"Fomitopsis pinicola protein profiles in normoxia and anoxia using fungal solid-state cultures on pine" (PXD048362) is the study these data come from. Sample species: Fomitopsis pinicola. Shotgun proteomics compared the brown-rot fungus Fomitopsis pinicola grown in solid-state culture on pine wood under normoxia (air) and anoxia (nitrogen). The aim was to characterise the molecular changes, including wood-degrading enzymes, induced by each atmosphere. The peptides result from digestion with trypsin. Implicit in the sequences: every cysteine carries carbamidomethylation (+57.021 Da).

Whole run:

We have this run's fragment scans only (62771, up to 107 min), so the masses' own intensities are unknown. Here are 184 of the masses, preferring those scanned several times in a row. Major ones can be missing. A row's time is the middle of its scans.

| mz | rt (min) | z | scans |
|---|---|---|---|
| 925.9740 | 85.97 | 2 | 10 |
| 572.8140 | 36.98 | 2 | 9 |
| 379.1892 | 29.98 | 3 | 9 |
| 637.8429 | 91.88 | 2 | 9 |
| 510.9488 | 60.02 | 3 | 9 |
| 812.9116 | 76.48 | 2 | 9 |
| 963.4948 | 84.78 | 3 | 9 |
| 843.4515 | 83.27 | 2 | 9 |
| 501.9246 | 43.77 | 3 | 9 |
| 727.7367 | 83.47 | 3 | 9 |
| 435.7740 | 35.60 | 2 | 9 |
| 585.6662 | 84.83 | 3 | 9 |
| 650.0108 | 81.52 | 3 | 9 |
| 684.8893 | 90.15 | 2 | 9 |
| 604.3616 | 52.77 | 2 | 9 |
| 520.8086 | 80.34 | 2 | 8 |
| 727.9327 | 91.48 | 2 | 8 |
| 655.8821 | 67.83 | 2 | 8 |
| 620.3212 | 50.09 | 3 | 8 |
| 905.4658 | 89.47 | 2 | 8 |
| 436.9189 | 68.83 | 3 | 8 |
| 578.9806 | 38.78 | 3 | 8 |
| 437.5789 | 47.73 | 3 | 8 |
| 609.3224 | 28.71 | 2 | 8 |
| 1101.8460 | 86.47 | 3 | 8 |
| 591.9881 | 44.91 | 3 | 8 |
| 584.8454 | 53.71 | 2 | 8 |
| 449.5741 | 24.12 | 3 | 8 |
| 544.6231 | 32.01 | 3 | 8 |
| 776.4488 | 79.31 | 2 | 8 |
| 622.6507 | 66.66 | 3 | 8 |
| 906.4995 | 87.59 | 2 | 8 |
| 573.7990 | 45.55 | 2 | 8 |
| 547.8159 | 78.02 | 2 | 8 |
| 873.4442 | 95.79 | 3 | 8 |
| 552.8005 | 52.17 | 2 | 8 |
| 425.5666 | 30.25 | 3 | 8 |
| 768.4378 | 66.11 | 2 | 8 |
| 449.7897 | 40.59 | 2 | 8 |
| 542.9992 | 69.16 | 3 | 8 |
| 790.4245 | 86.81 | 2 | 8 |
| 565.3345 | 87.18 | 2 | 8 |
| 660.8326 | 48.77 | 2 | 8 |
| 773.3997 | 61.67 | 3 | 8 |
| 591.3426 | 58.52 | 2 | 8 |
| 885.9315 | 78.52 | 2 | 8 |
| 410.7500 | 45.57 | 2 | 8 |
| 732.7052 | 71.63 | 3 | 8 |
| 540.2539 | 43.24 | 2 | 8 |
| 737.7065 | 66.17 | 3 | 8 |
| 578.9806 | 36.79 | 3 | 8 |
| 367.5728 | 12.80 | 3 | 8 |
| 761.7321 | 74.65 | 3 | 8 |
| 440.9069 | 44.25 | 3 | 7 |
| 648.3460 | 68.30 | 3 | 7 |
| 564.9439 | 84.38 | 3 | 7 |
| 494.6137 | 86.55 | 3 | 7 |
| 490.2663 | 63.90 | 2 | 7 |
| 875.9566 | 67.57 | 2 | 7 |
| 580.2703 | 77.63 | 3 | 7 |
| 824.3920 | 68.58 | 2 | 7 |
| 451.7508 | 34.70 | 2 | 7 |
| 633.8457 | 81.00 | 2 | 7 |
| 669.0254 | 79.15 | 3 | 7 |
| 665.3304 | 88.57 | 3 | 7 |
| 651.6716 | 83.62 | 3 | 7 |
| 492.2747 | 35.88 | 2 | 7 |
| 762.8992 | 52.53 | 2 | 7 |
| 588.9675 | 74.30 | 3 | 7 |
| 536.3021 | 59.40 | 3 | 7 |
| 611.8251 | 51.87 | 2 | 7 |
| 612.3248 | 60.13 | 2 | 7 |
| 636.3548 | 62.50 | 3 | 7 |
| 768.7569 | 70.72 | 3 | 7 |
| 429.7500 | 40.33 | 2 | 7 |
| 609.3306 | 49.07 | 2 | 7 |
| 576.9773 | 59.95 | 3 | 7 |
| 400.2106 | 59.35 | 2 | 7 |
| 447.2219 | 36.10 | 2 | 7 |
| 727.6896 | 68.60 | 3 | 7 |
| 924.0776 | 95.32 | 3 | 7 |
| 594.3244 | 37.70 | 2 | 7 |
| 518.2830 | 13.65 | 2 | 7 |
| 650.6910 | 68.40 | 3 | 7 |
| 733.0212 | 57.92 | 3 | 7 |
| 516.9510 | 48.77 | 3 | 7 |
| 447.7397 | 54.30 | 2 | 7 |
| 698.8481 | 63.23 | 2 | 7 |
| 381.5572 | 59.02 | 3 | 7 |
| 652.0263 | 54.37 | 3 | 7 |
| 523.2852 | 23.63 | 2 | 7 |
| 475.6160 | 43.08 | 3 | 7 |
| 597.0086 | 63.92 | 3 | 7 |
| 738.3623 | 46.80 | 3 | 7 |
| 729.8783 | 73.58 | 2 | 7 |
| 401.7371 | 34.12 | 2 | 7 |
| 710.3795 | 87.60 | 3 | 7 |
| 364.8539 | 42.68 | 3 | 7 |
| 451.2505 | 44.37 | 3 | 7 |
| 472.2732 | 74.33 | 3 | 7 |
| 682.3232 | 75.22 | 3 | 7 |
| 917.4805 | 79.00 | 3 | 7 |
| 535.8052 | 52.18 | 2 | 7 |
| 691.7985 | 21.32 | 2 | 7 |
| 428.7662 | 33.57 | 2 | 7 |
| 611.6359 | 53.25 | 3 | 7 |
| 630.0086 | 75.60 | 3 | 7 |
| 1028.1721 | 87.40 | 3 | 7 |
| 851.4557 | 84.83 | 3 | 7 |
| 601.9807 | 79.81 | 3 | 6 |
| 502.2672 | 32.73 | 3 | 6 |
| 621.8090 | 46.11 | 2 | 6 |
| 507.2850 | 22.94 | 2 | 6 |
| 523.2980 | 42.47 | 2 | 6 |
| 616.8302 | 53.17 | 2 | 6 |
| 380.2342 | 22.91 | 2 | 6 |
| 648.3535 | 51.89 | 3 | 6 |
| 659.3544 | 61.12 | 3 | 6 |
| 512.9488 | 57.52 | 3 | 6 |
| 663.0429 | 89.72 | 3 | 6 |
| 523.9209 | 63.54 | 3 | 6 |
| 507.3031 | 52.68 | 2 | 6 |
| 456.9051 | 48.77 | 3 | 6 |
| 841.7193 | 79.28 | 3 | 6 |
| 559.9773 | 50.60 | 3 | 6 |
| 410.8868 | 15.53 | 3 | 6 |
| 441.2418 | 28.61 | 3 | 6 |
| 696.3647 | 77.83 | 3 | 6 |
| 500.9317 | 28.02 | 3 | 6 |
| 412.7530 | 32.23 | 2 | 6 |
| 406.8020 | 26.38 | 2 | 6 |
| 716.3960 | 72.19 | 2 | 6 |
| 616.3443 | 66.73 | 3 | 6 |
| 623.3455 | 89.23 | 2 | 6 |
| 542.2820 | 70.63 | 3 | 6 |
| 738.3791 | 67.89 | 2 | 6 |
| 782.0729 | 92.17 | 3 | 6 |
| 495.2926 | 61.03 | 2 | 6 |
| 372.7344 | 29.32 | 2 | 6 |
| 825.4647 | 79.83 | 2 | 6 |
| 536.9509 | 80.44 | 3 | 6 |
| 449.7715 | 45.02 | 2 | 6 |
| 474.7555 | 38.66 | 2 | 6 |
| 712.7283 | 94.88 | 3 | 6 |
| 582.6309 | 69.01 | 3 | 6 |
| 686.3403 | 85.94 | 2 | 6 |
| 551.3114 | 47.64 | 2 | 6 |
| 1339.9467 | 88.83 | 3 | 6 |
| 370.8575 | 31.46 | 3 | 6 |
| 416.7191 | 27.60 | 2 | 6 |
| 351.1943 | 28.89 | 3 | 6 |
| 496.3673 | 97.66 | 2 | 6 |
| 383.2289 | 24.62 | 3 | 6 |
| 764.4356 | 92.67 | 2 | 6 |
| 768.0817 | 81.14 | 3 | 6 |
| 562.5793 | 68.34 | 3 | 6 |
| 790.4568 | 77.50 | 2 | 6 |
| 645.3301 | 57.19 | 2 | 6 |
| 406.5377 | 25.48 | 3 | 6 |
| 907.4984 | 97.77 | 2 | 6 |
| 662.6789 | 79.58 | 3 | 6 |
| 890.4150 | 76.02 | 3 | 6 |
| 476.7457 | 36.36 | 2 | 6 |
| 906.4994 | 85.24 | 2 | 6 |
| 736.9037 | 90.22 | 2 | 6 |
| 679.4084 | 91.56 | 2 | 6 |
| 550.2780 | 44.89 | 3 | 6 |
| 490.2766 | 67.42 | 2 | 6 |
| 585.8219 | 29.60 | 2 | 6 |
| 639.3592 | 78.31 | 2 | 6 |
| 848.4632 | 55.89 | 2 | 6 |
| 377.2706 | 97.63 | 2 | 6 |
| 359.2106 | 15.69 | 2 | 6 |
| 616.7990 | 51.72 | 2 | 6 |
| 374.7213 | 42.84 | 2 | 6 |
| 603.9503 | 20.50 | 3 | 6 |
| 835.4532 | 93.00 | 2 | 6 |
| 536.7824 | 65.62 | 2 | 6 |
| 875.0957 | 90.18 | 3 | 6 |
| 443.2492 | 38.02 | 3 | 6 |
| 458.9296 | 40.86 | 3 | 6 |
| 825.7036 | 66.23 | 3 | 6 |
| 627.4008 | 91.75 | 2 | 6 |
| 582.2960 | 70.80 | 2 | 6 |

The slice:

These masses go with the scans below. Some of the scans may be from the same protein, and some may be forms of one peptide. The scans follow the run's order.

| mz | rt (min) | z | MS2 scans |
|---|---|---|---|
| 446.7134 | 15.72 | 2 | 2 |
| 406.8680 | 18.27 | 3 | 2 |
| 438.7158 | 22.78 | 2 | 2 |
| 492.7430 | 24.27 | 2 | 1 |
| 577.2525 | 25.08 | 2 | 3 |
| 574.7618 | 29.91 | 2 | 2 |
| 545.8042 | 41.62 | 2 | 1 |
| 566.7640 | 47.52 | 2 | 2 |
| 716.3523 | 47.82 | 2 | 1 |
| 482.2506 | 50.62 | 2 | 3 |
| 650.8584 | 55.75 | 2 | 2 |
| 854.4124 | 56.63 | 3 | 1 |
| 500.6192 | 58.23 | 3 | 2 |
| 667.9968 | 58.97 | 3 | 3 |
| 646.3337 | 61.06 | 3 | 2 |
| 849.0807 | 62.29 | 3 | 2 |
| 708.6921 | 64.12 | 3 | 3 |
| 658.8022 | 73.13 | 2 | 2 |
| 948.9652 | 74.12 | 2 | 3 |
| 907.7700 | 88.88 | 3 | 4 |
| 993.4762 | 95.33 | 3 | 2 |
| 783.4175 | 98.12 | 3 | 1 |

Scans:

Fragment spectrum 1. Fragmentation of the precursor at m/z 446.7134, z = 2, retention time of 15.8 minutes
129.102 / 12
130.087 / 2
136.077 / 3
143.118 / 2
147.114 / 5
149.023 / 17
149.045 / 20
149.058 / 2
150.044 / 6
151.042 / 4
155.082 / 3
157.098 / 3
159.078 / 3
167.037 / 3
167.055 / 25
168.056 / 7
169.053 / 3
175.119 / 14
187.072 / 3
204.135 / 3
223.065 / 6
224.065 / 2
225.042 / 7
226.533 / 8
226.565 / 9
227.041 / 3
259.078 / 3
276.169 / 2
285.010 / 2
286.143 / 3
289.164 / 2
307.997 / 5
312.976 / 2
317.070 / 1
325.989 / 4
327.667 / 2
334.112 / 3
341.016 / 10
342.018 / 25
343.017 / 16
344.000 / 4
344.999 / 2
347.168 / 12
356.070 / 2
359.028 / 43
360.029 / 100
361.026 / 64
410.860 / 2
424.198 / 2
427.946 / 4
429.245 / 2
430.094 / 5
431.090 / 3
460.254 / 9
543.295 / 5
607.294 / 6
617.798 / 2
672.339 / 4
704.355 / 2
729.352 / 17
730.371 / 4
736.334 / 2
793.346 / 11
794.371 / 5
Peptide candidates:
- VGEM(ox)IGDR: very likely
Protein: NAD-binding protein (FOMPIDRAFT_1026770, S8EP34, Fomitopsis schrenkii)
Marked peaks:
- a2, 129.102
- b2, 157.098
- y1, 175.119
- b3, 286.143
- y3, 347.168
- y4, 460.254
- y5-CH4SO, 543.295
- y5, 607.294
- y7-CH4SO, 729.352
- y6, 736.334
- y7, 793.346

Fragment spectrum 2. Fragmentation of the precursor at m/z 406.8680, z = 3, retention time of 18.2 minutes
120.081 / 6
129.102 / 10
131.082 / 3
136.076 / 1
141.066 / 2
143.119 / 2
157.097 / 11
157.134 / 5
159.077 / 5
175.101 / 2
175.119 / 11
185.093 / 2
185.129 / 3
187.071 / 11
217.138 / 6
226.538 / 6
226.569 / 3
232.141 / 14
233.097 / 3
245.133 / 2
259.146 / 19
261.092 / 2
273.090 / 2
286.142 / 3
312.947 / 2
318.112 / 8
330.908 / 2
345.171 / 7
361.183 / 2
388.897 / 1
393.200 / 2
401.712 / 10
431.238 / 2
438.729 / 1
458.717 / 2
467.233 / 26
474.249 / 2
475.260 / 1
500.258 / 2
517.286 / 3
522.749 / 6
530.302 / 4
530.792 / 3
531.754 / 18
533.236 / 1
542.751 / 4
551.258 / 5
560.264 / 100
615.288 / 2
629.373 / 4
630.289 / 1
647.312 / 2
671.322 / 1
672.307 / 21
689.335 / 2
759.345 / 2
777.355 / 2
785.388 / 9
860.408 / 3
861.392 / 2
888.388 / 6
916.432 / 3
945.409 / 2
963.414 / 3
Against scan 1, this peptide measures about 326.17 Da heavier. The peaks in common include that scan's b2, b3 and y1.
Peptide candidates:
- VGEMIGDREGR: near certain
Protein: NAD-binding protein (FOMPIDRAFT_1026770, S8EP34, Fomitopsis schrenkii)
Marked peaks:
- a2, 129.102
- b2, 157.097
- internal-GE-CO, 159.077
- y1, 175.119
- internal-GE, 187.071
- internal-MI-CO, 217.138
- y2, 232.141
- internal-EM-CO, 233.097
- internal-MI, 245.133
- y4++, 259.146
- internal-EM, 261.092
- b3, 286.142
- internal-GEM, 318.112
- y6++, 345.171
- y3, 361.183
- y7-NH3++, 393.200
- y7++, 401.712
- y8-NH3++, 458.717
- y8++, 467.233
- y4-NH3, 500.258
- y4, 517.286
- b10++, 522.749
- y9++, 531.754
- y10-H2O++, 551.258
- y10++, 560.264
- y5-NH3, 615.288
- y6-H2O, 671.322
- y6-NH3, 672.307
- y6, 689.335
- y7-NH3, 785.388
- y8-NH3, 916.432

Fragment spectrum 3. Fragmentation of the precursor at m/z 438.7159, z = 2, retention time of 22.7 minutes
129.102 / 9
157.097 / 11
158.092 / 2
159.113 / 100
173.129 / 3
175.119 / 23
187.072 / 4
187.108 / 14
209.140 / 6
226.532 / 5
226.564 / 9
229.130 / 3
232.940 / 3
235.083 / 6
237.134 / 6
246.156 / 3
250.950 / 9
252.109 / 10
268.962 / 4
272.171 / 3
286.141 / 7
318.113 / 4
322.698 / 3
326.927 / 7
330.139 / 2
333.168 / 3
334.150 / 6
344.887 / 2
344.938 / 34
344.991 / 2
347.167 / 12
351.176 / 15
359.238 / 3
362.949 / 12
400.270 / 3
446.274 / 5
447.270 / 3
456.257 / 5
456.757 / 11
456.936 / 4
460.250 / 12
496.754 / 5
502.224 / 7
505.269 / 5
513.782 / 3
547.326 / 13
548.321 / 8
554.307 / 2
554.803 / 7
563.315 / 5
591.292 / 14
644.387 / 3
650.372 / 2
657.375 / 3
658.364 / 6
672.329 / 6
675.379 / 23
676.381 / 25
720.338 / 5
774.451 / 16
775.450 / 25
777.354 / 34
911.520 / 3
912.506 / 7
Against scan 1, the neutral mass is about 16.00 Da lighter. Shared peaks include that scan's b2, b3, y1, y3 and y4. Moved by the same mass: that scan's y5 to 591.292, y6 to 720.338, y7 to 777.354.
Peptide candidates:
- VGEMIGDR: near certain
Protein: NAD-binding protein (FOMPIDRAFT_1026770, S8EP34, Fomitopsis schrenkii)
Marked peaks:
- a2, 129.102
- b2, 157.097
- y1-NH3, 158.092
- y1, 175.119
- b3, 286.141
- internal-GEM, 318.113
- y3-NH3, 330.139
- y3, 347.167
- y4, 460.250
- y5, 591.292
- y6, 720.338
- y7, 777.354
Further peaks fit a co-eluting peptide: SVVNHVQTSLAR, 3+, precursor 437.58. Ions: b2 187.108, y2 246.156, y3 359.238, y4 446.274, y6 675.379, y7 774.451

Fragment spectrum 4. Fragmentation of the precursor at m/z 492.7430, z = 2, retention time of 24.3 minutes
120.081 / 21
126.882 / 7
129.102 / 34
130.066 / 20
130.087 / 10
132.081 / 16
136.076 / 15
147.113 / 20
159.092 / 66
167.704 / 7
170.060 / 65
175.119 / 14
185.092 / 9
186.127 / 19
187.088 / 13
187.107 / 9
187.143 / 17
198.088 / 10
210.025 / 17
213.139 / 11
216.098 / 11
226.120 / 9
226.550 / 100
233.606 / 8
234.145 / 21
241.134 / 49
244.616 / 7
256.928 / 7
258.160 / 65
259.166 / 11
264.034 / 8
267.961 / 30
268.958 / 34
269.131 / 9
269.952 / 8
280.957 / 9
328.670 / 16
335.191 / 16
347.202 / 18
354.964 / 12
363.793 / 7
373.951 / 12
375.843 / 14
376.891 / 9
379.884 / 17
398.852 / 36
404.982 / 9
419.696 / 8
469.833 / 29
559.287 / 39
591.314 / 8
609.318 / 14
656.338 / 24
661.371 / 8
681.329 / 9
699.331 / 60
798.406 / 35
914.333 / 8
Peptide candidates:
- WVSYNTSK: near certain
Protein: NAD-binding protein (FOMPIDRAFT_1026770, S8EP34, Fomitopsis schrenkii)
Marked peaks:
- y1-H2O, 129.102
- y1-NH3, 130.087
- imm Y, 136.076
- y1, 147.113
- imm W, 159.092
- y2, 234.145
- a2, 258.160
- y3, 335.191
- y6, 699.331
- y7, 798.406

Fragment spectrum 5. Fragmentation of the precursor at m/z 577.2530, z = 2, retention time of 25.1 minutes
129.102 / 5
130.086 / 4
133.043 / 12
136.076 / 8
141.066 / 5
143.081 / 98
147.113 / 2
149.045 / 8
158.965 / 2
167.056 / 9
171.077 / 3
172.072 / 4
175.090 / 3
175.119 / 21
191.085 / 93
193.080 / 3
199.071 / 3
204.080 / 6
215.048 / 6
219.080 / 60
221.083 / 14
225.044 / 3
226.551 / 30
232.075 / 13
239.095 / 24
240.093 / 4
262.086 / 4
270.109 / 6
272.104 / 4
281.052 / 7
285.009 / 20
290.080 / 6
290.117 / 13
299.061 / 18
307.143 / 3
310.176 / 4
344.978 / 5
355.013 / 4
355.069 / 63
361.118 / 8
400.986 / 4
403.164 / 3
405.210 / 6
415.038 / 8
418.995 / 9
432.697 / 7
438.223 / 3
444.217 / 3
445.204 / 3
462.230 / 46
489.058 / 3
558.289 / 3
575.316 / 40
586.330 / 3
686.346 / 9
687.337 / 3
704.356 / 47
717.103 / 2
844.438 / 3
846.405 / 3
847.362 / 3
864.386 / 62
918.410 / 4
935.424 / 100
Peptide candidates:
- SMACELGTER: near certain
Protein: NAD-binding protein (FOMPIDRAFT_1026770, S8EP34, Fomitopsis schrenkii)
Marked peaks:
- imm C(cam), 133.043
- y1, 175.119
- a2, 191.085
- internal-AC-CO, 204.080
- b2, 219.080
- internal-AC, 232.075
- internal-CE-CO, 262.086
- b3-H2O, 272.104
- internal-CE, 290.080
- b3, 290.117
- internal-ACE, 361.118
- internal-CEL, 403.164
- y3, 405.210
- y7++, 432.697
- y4-H2O, 444.217
- y4-NH3, 445.204
- y4, 462.230
- y5-NH3, 558.289
- y5, 575.316
- y6-H2O, 686.346
- y6-NH3, 687.337
- y6, 704.356
- y7-NH3, 847.362
- y7, 864.386
- y8, 935.424

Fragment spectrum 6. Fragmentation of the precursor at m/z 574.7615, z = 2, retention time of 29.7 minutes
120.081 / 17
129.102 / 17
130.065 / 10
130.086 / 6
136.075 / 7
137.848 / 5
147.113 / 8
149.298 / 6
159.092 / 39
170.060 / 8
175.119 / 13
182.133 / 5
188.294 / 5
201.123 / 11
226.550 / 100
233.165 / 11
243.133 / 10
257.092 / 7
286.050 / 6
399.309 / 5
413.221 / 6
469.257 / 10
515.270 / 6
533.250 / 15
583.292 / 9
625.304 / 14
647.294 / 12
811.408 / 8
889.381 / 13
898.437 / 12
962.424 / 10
Peptide candidates:
- WSDLNPM(ox)NR: near certain
Protein: NAD-binding protein (FOMPIDRAFT_1026770, S8EP34, Fomitopsis schrenkii)
Marked peaks:
- imm W, 159.092
- y1, 175.119
- y4, 533.250
- y5-CH4SO, 583.292
- y5, 647.294
- y7-CH4SO, 811.408
- y8-CH4SO, 898.437
- y8, 962.424

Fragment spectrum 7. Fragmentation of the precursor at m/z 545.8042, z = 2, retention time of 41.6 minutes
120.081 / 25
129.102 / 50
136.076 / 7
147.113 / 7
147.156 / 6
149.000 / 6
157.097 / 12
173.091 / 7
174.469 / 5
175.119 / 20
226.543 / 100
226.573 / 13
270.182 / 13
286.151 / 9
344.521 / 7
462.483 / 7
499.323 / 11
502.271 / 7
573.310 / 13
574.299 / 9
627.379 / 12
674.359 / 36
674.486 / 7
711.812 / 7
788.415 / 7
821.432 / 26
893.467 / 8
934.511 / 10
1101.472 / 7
Peptide candidates:
- GVLFTAQAAGR: near certain
Protein: NAD-binding protein (FOMPIDRAFT_1026770, S8EP34, Fomitopsis schrenkii)
Marked peaks:
- imm F, 120.081
- a2, 129.102
- b2, 157.097
- internal-TA, 173.091
- y1, 175.119
- b3, 270.182
- y3-NH3, 286.151
- y5, 502.271
- y6, 573.310
- y7, 674.359
- y8, 821.432
- y9, 934.511

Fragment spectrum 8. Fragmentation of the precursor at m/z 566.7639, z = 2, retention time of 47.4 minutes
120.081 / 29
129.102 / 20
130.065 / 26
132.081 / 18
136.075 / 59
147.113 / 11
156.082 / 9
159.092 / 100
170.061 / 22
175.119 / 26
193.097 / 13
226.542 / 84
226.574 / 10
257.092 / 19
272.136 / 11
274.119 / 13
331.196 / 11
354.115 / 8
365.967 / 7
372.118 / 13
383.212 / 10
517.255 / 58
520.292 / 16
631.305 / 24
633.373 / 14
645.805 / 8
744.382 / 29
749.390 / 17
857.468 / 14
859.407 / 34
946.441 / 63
Against scan 6, the neutral mass is about 16.00 Da lighter. Shared peaks include scan 6's y1. Shifted by that mass: that scan's y4 to 517.255, y5 to 631.305, y8 to 946.441.
Peptide candidates:
- WSDLNPMNR: near certain
Protein: NAD-binding protein (FOMPIDRAFT_1026770, S8EP34, Fomitopsis schrenkii)
Marked peaks:
- imm W, 159.092
- y1, 175.119
- y2-NH3, 272.136
- b2, 274.119
- y4, 517.255
- y5, 631.305
- y6, 744.382
- y7, 859.407
- y8, 946.441

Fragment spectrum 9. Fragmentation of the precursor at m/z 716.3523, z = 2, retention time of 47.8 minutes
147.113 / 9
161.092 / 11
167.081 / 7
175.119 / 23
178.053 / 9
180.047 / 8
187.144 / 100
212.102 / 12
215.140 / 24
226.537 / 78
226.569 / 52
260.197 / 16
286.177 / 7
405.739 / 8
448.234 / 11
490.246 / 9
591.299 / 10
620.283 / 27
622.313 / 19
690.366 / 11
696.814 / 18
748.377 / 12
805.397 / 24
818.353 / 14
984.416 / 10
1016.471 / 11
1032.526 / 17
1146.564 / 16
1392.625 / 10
Peptide candidates:
- STPNGGIDVTDDLK: near certain
Protein: Thioredoxin-like fold domain-containing protein (FOMPIDRAFT_1037320, S8E0R1, Fomitopsis schrenkii)
Marked peaks:
- y1, 147.113
- a2, 161.092
- y2, 260.197
- y4, 490.246
- y5, 591.299
- y12++, 622.313
- y6, 690.366
- y7, 805.397
- y10, 1032.526
- y11, 1146.564
Further peaks fit a co-eluting peptide: TLADINEGFGDMHKGDCIR, 3+, precursor 717.00. Ions: y1 175.119, b2 215.140, b3 286.177, y3 448.234, y5 620.283, y6 748.377, y12 1392.625

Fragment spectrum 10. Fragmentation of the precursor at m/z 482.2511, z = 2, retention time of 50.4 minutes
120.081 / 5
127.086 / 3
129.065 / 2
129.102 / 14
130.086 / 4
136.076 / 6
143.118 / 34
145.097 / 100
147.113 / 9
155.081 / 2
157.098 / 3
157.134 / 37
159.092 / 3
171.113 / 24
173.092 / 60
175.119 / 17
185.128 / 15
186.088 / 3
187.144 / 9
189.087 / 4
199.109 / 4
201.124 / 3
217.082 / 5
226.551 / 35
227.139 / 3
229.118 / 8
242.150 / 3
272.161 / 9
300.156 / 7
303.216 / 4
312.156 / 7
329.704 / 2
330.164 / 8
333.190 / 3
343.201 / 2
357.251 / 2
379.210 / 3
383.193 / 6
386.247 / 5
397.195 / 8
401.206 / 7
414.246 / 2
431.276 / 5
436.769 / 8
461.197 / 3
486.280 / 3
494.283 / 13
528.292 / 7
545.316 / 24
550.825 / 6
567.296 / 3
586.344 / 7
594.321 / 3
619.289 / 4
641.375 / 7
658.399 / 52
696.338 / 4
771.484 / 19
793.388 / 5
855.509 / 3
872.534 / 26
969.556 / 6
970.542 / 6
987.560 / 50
Peptide candidates:
- VAPESFWK: very likely
Protein: Thioredoxin-like fold domain-containing protein (FOMPIDRAFT_1037320, S8E0R1, Fomitopsis schrenkii)
Marked peaks:
- imm F, 120.081
- y1-H2O, 129.102
- y1-NH3, 130.086
- a2, 143.118
- y1, 147.113
- imm W, 159.092
- b2, 171.113
- y2, 333.190
- y6++, 397.195
- y4, 567.296
- y5, 696.338
- y6, 793.388

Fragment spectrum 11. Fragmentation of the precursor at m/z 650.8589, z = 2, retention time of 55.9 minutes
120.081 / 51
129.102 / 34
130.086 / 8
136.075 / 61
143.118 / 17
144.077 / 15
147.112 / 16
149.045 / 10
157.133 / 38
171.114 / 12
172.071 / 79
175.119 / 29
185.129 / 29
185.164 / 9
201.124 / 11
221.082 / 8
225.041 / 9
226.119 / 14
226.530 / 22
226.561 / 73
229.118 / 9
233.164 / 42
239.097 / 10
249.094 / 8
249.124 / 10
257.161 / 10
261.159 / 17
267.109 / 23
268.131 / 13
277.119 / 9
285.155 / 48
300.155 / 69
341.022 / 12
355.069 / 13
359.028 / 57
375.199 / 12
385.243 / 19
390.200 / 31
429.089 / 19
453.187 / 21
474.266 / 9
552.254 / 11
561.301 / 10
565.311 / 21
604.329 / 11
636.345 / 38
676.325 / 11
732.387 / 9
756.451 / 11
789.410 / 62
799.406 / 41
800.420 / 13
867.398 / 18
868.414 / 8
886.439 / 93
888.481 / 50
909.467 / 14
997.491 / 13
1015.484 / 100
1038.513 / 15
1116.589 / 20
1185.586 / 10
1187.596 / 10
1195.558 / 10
Peptide candidates:
- LADLVGQTIGADK: near certain
Protein: Thioredoxin-like fold domain-containing protein (FOMPIDRAFT_1037320, S8E0R1, Fomitopsis schrenkii)
Marked peaks:
- y1-H2O, 129.102
- y1-NH3, 130.086
- y1, 147.112
- a2, 157.133
- b2, 185.129
- b3, 300.155
- y4, 390.200
- y6, 604.329
- y7, 732.387
- y8, 789.410
- y9, 888.481
- y11, 1116.589
Further peaks fit a co-eluting peptide: NGLESYAYNLR, 2+, precursor 650.32. Ions: b2 172.071, y1 175.119, b3 285.155, y4 565.311, y5 636.345, y6 799.406, y7 886.439, y8 1015.484, y10 1185.586

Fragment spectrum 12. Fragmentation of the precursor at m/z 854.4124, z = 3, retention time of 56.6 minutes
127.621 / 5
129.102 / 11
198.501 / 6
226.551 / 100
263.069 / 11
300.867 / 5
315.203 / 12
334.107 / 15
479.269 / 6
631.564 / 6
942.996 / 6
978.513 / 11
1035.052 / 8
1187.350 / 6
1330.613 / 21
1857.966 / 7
Peptide candidates:
- M(ox)DACIAAAGILKPHTDCLEYPAK: toss-up
Protein: NAD-binding protein (FOMPIDRAFT_1026770, S8EP34, Fomitopsis schrenkii), if the peptide is right
Marked peaks:
- y1-H2O, 129.102
- b2, 263.069
- y3, 315.203
- b3, 334.107
- y11, 1330.613

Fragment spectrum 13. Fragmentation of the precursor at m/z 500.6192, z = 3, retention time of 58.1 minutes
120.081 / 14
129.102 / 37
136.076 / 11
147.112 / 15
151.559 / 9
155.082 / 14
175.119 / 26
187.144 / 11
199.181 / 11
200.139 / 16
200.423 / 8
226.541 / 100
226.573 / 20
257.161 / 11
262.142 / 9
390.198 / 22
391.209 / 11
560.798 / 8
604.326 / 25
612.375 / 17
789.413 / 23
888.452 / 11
Compared with scan 11, the neutral mass is about 199.13 Da heavier. Recurring here: scan 11's y1, y4, y6 and y8.
Peptide candidates:
- AKLADLVGQTIGADK: near certain
Protein: Thioredoxin-like fold domain-containing protein (FOMPIDRAFT_1037320, S8E0R1, Fomitopsis schrenkii)
Marked peaks:
- y1-H2O, 129.102
- y1, 147.112
- b2, 200.139
- y2, 262.142
- y4, 390.198
- y6, 604.326
- b6, 612.375
- y8, 789.413

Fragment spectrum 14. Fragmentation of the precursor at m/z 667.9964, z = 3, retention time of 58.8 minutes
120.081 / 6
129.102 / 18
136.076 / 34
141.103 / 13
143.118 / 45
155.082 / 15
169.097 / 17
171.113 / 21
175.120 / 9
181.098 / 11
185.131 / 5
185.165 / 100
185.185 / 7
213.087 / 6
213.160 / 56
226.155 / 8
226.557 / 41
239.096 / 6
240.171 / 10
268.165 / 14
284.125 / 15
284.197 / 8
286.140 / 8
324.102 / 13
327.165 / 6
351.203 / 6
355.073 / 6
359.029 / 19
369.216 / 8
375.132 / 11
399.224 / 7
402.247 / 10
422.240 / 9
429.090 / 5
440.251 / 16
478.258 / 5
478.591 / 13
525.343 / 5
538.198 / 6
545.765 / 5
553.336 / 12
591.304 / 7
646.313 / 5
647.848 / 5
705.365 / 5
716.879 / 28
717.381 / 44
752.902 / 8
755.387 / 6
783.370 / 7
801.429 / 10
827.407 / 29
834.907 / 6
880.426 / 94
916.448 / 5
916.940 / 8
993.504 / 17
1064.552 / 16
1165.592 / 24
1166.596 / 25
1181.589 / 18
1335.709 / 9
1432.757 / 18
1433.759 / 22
Peptide candidates:
- AVYCVDLPKEPGPEWNK: very likely
Protein: NAD-binding protein (FOMPIDRAFT_1026770, S8EP34, Fomitopsis schrenkii)
Marked peaks:
- y1-H2O, 129.102
- imm Y, 136.076
- a2, 143.118
- b2, 171.113
- y10++, 591.304
- y11++, 647.848
- y12++, 705.365
- y7, 827.407
- y14++, 834.907
- y15++, 916.448
- y10, 1181.589
Further peaks fit a co-eluting peptide: LVADPAPGITALPHEDNLR, 3+, precursor 667.03. Ions: y1 175.120, b2 213.160, b3 284.197, b4 399.224, y3 402.247, y5 646.313, y7 880.426, y9 1064.552, y12 1335.709, y13 1432.757

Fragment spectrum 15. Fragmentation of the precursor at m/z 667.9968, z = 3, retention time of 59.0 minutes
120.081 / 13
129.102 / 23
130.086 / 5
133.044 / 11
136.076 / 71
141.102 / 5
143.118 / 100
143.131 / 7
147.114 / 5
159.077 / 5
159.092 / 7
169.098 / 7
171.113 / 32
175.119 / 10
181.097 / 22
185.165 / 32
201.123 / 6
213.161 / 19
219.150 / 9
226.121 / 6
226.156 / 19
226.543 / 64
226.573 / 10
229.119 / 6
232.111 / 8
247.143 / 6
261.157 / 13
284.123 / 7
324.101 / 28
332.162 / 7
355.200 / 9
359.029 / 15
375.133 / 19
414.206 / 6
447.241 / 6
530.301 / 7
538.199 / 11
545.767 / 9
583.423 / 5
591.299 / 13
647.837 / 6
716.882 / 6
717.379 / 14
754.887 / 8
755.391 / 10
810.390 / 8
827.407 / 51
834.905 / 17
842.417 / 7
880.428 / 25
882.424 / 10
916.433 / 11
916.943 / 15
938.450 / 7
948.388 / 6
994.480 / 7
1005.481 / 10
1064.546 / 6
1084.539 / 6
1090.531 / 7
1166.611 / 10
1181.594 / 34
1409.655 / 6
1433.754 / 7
Same precursor as scan 14 and at about the same time. Shared peaks include that scan's b2, y7, y10, y10++, y11++, y14++ and y15++.
Peptide candidates:
- AVYCVDLPKEPGPEWNK: near certain
Protein: NAD-binding protein (FOMPIDRAFT_1026770, S8EP34, Fomitopsis schrenkii)
Marked peaks:
- y1-H2O, 129.102
- y1-NH3, 130.086
- imm C(cam), 133.044
- imm Y, 136.076
- a2, 143.118
- y1, 147.114
- imm W, 159.092
- b2, 171.113
- internal-DL-CO, 201.123
- internal-PK, 226.156
- internal-DL, 229.119
- y2, 261.157
- internal-EPG, 284.123
- internal-YC, 324.101
- internal-PKE, 355.200
- internal-CVD, 375.133
- y7++, 414.206
- y3, 447.241
- internal-YCVD, 538.199
- y10++, 591.299
- y11++, 647.837
- y13++, 754.887
- y13++ M+1, 755.391
- y7-NH3, 810.390
- y7, 827.407
- y14++, 834.905
- y15++, 916.433
- y15++ M+1, 916.943
- y8-H2O, 938.450
- y9, 1084.539
- y10, 1181.594
- b13-NH3, 1409.655

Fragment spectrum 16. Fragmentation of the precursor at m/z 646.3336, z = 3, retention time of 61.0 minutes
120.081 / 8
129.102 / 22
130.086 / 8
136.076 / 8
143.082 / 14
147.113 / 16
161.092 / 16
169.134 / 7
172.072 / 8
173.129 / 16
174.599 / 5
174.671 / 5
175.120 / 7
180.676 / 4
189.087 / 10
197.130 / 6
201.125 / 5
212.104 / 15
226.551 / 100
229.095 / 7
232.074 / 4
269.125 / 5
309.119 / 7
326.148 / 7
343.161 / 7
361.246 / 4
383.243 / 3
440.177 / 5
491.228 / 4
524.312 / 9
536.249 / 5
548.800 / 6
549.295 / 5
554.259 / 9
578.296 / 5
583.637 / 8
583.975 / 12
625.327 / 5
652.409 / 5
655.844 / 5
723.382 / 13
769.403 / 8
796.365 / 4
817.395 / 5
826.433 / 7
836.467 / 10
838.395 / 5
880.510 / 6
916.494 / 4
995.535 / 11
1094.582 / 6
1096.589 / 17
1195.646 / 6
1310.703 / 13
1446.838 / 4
Relative to scan 9, the neutral mass is about 505.29 Da heavier. The peaks in common include scan 9's y1. Moved by the same mass: scan 9's y4 to 995.535 (y8 here), y5 to 1096.589 (y9 here), y6 to 1195.646 (y10 here), y7 to 1310.703 (y11 here).
Peptide candidates:
- STPNGGIDVTDDLKYTIK: near certain
Protein: Thioredoxin-like fold domain-containing protein (FOMPIDRAFT_1037320, S8E0R1, Fomitopsis schrenkii)
Marked peaks:
- y1-H2O, 129.102
- y1-NH3, 130.086
- imm Y, 136.076
- y1, 147.113
- a2, 161.092
- b2, 189.087
- internal-NGG, 229.095
- internal-PNG, 269.125
- internal-PNGG, 326.148
- internal-GGID, 343.161
- y3, 361.246
- y6++, 383.243
- b5-NH3, 440.177
- y4, 524.312
- y9++, 548.800
- internal-PNGGID, 554.259
- y5, 652.409
- y11++, 655.844
- y14++, 769.403
- y15++, 826.433
- y7, 880.510
- y8, 995.535
- y9, 1096.589
- y10, 1195.646
- y11, 1310.703

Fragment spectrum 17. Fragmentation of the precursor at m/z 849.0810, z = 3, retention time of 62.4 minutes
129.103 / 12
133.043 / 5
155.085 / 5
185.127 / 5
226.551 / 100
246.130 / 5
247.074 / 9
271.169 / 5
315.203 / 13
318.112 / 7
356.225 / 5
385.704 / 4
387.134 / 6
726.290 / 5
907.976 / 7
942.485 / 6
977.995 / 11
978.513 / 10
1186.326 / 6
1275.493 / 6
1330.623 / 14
Peptide candidates:
- MDACIAAAGILKPHTDCLEYPAK: very likely
Protein: NAD-binding protein (FOMPIDRAFT_1026770, S8EP34, Fomitopsis schrenkii)
Marked peaks:
- y1-H2O, 129.103
- imm C(cam), 133.043
- b2, 247.074
- y3, 315.203
- b3, 318.112
- y17++, 942.485
- y18++, 977.995
- y11, 1330.623

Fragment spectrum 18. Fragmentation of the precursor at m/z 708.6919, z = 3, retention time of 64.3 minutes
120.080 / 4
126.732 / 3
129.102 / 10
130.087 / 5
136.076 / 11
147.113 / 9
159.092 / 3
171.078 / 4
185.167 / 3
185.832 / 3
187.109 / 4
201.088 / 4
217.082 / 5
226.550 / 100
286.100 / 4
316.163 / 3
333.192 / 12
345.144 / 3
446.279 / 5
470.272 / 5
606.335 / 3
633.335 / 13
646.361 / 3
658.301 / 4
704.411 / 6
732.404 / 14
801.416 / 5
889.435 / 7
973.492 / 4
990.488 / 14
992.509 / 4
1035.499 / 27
Peptide candidates:
- ARLEYVSTDVTDQEAIWK: near certain
Protein: NAD-binding protein (FOMPIDRAFT_1026770, S8EP34, Fomitopsis schrenkii)
Marked peaks:
- y1-H2O, 129.102
- y1-NH3, 130.087
- imm Y, 136.076
- y1, 147.113
- imm W, 159.092
- internal-VS, 187.109
- internal-EA, 201.088
- internal-TD, 217.082
- y2-NH3, 316.163
- y2, 333.192
- y3, 446.279
- b4, 470.272
- b5, 633.335
- y5, 646.361
- a6, 704.411
- b6, 732.404
- y7, 889.435
- y8, 990.488
- b9, 1035.499

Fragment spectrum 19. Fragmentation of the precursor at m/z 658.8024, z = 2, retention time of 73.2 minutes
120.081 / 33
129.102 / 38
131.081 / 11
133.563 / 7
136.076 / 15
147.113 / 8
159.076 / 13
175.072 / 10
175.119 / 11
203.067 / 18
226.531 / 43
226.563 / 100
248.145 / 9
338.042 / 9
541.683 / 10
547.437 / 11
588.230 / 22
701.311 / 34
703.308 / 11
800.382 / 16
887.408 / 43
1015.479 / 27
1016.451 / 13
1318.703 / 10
Peptide candidates: no reliable match

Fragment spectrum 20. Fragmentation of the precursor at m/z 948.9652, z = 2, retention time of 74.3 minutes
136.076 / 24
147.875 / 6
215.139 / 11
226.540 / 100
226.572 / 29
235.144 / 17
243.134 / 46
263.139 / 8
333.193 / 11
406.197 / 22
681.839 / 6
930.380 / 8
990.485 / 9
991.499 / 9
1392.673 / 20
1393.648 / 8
Compared with scan 18, the neutral mass is about 227.14 Da lighter. Recurring here: scan 18's y2 and y8. Shifted by that mass: that scan's b4 to 243.134 (b2 here), b5 to 406.197 (b3 here).
Peptide candidates:
- LEYVSTDVTDQEAIWK: very likely
Protein: NAD-binding protein (FOMPIDRAFT_1026770, S8EP34, Fomitopsis schrenkii)
Marked peaks:
- imm Y, 136.076
- a2, 215.139
- internal-YV-CO, 235.144
- b2, 243.134
- internal-YV, 263.139
- y2, 333.193
- b3, 406.197
- y8, 990.485
- y12, 1392.673

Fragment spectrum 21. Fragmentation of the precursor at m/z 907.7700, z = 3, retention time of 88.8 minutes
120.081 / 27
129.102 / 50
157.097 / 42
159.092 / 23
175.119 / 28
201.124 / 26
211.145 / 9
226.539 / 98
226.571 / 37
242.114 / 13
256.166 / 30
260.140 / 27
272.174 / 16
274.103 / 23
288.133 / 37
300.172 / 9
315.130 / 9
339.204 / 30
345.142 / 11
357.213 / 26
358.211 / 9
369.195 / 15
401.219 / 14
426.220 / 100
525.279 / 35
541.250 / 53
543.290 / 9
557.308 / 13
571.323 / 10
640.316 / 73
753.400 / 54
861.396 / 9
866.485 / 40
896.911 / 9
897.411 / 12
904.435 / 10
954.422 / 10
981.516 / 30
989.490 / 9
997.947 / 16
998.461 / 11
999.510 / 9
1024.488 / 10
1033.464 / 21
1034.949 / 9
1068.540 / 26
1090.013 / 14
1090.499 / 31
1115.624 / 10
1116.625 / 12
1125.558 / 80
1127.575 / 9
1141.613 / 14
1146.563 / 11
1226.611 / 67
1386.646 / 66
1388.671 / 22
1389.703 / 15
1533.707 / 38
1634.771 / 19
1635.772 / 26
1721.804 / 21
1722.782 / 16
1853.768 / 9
Peptide candidates:
- GVVTWLASDASTFCTGSDIIVDGGHR: near certain
Protein: NAD-binding protein (FOMPIDRAFT_1026770, S8EP34, Fomitopsis schrenkii)
Marked peaks:
- imm F, 120.081
- a2, 129.102
- b2, 157.097
- imm W, 159.092
- y1, 175.119
- internal-VT, 201.124
- b3, 256.166
- internal-TW-CO, 260.140
- internal-WL-CO, 272.174
- internal-ASD, 274.103
- internal-TW, 288.133
- internal-WL, 300.172
- b4-H2O, 339.204
- internal-ASDA, 345.142
- b4, 357.213
- y3, 369.195
- internal-TWL, 401.219
- y4, 426.220
- b5-H2O, 525.279
- y5, 541.250
- b5, 543.290
- y6, 640.316
- y7, 753.400
- y16++, 861.396
- y8, 866.485
- y17++, 896.911
- y17++ M+1, 897.411
- y18++, 954.422
- y9, 981.516
- y19++, 997.947
- y20++, 1033.464
- y10, 1068.540
- y21++, 1090.013
- y11, 1125.558
- y12, 1226.611
- y13, 1386.646
- y14, 1533.707
- y15, 1634.771
- b16-H2O, 1635.772
- y16, 1721.804
- b17-H2O, 1722.782

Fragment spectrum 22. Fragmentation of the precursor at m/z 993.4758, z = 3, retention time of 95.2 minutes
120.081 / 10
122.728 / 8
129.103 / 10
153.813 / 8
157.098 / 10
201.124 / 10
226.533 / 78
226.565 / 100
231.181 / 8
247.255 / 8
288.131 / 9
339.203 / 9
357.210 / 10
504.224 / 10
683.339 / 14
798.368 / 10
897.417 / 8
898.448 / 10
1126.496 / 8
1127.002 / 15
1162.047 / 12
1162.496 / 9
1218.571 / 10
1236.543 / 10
Compared with scan 21, the neutral mass is about 257.12 Da heavier. The peaks in common include scan 21's b2 and b4. Shifted by that mass, divided by the ion's charge: that scan's y4 to 683.339 (y6 here), y5 to 798.368 (y7 here), y6 to 897.417 (y8 here), y19++ to 1126.496 (y21++ here), y20++ to 1162.047 (y22++ here).
Peptide candidates:
- GVVTWLASDASTFCTGSDIIVDGGHRAW: very likely
Protein: NAD-binding protein (FOMPIDRAFT_1026770, S8EP34, Fomitopsis schrenkii)
Marked peaks:
- imm F, 120.081
- a2, 129.103
- b2, 157.098
- b4-H2O, 339.203
- b4, 357.210
- y6, 683.339
- y7, 798.368
- y8, 897.417
- y21++, 1126.496
- y21++ M+1, 1127.002
- y22++, 1162.047
- y23++, 1218.571

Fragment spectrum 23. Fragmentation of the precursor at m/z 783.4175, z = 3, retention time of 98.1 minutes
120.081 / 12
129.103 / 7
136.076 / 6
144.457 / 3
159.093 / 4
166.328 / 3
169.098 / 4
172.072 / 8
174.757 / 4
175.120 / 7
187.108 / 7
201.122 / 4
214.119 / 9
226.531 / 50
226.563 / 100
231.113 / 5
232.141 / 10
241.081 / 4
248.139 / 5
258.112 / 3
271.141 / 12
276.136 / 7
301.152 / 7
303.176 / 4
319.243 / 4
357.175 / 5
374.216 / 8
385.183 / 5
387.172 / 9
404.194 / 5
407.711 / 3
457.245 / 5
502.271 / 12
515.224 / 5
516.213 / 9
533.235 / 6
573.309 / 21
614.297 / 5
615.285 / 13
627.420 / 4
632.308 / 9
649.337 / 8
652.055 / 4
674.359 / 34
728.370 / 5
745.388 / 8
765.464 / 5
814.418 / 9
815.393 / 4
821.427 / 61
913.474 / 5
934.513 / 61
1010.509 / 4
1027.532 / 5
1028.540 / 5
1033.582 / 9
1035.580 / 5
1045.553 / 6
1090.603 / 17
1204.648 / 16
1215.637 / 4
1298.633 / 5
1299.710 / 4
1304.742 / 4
Relative to scan 7, this peptide measures about 1257.64 Da heavier. Recurring here: that scan's y1, y5, y6, y7, y8 and y9.
Peptide candidates:
- QFQEVLSVNVNGVLFTAQAAGR: near certain
Protein: NAD-binding protein (FOMPIDRAFT_1026770, S8EP34, Fomitopsis schrenkii)
Marked peaks:
- imm F, 120.081
- internal-SV-H2O, 169.098
- internal-NG, 172.072
- y1, 175.120
- internal-SV, 187.108
- internal-LS, 201.122
- internal-VN, 214.119
- y2, 232.141
- a2, 248.139
- internal-VNG, 271.141
- b2, 276.136
- internal-SVN, 301.152
- y3, 303.176
- y4, 374.216
- internal-NVNG, 385.183
- b3-NH3, 387.172
- b3, 404.194
- y5, 502.271
- b4-H2O, 515.224
- b4-NH3, 516.213
- b4, 533.235
- y6, 573.309
- b5-H2O, 614.297
- b5-NH3, 615.285
- b5, 632.308
- y7, 674.359
- b6-NH3, 728.370
- b6, 745.388
- b7-H2O, 814.418
- b7-NH3, 815.393
- y8, 821.427
- b8-H2O, 913.474
- y9, 934.513
- b9-H2O, 1027.532
- y20-NH3++, 1028.540
- y10, 1033.582
- y11, 1090.603
- y12, 1204.648
- b12-NH3, 1298.633

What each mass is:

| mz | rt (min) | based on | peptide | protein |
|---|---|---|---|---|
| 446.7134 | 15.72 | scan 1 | VGEM(ox)IGDR | NAD-binding protein (S8EP34) |
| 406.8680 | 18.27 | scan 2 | VGEMIGDREGR | NAD-binding protein (S8EP34) |
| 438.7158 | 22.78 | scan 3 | VGEMIGDR | NAD-binding protein (S8EP34) |
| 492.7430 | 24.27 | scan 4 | WVSYNTSK | NAD-binding protein (S8EP34) |
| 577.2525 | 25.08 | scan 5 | SMACELGTER | NAD-binding protein (S8EP34) |
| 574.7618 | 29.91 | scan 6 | WSDLNPM(ox)NR | NAD-binding protein (S8EP34) |
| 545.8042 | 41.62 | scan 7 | GVLFTAQAAGR | NAD-binding protein (S8EP34) |
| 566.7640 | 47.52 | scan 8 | WSDLNPMNR | NAD-binding protein (S8EP34) |
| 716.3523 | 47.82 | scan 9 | STPNGGIDVTDDLK | Thioredoxin-like fold domain-containing protein (S8E0R1) |
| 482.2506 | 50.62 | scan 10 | VAPESFWK | Thioredoxin-like fold domain-containing protein (S8E0R1) |
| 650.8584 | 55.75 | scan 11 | LADLVGQTIGADK | Thioredoxin-like fold domain-containing protein (S8E0R1) |
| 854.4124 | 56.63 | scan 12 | M(ox)DACIAAAGILKPHTDCLEYPAK (uncertain) | NAD-binding protein (S8EP34), if the peptide is right |
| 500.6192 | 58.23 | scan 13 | AKLADLVGQTIGADK | Thioredoxin-like fold domain-containing protein (S8E0R1) |
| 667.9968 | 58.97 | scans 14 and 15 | AVYCVDLPKEPGPEWNK | NAD-binding protein (S8EP34) |
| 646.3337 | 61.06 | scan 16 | STPNGGIDVTDDLKYTIK | Thioredoxin-like fold domain-containing protein (S8E0R1) |
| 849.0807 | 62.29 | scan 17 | MDACIAAAGILKPHTDCLEYPAK | NAD-binding protein (S8EP34) |
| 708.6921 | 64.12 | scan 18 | ARLEYVSTDVTDQEAIWK | NAD-binding protein (S8EP34) |
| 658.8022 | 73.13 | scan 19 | not assigned | - |
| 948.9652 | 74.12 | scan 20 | LEYVSTDVTDQEAIWK | NAD-binding protein (S8EP34) |
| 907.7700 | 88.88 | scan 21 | GVVTWLASDASTFCTGSDIIVDGGHR | NAD-binding protein (S8EP34) |
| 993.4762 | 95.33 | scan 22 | GVVTWLASDASTFCTGSDIIVDGGHRAW | NAD-binding protein (S8EP34) |
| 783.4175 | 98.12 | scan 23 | QFQEVLSVNVNGVLFTAQAAGR | NAD-binding protein (S8EP34) |

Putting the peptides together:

- Scans 1, 2, 3, 4, 5, 6, 7, 8, 14, 15, 17, 18, 20, 21, 22 and 23: 13 peptides of NAD-binding protein (FOMPIDRAFT_1026770, S8EP34, Fomitopsis schrenkii). These scans cover residues 69-85, 100-173, 201-208, 217-226, 256-264 and 273-300 of its 300 residues. Scan 12 may belong here too.
- Scans 9, 10, 11, 13 and 16: 5 peptides of Thioredoxin-like fold domain-containing protein (FOMPIDRAFT_1037320, S8E0R1, Fomitopsis schrenkii). These scans cover residues 86-93, 120-134 and 146-163 of its 205 residues.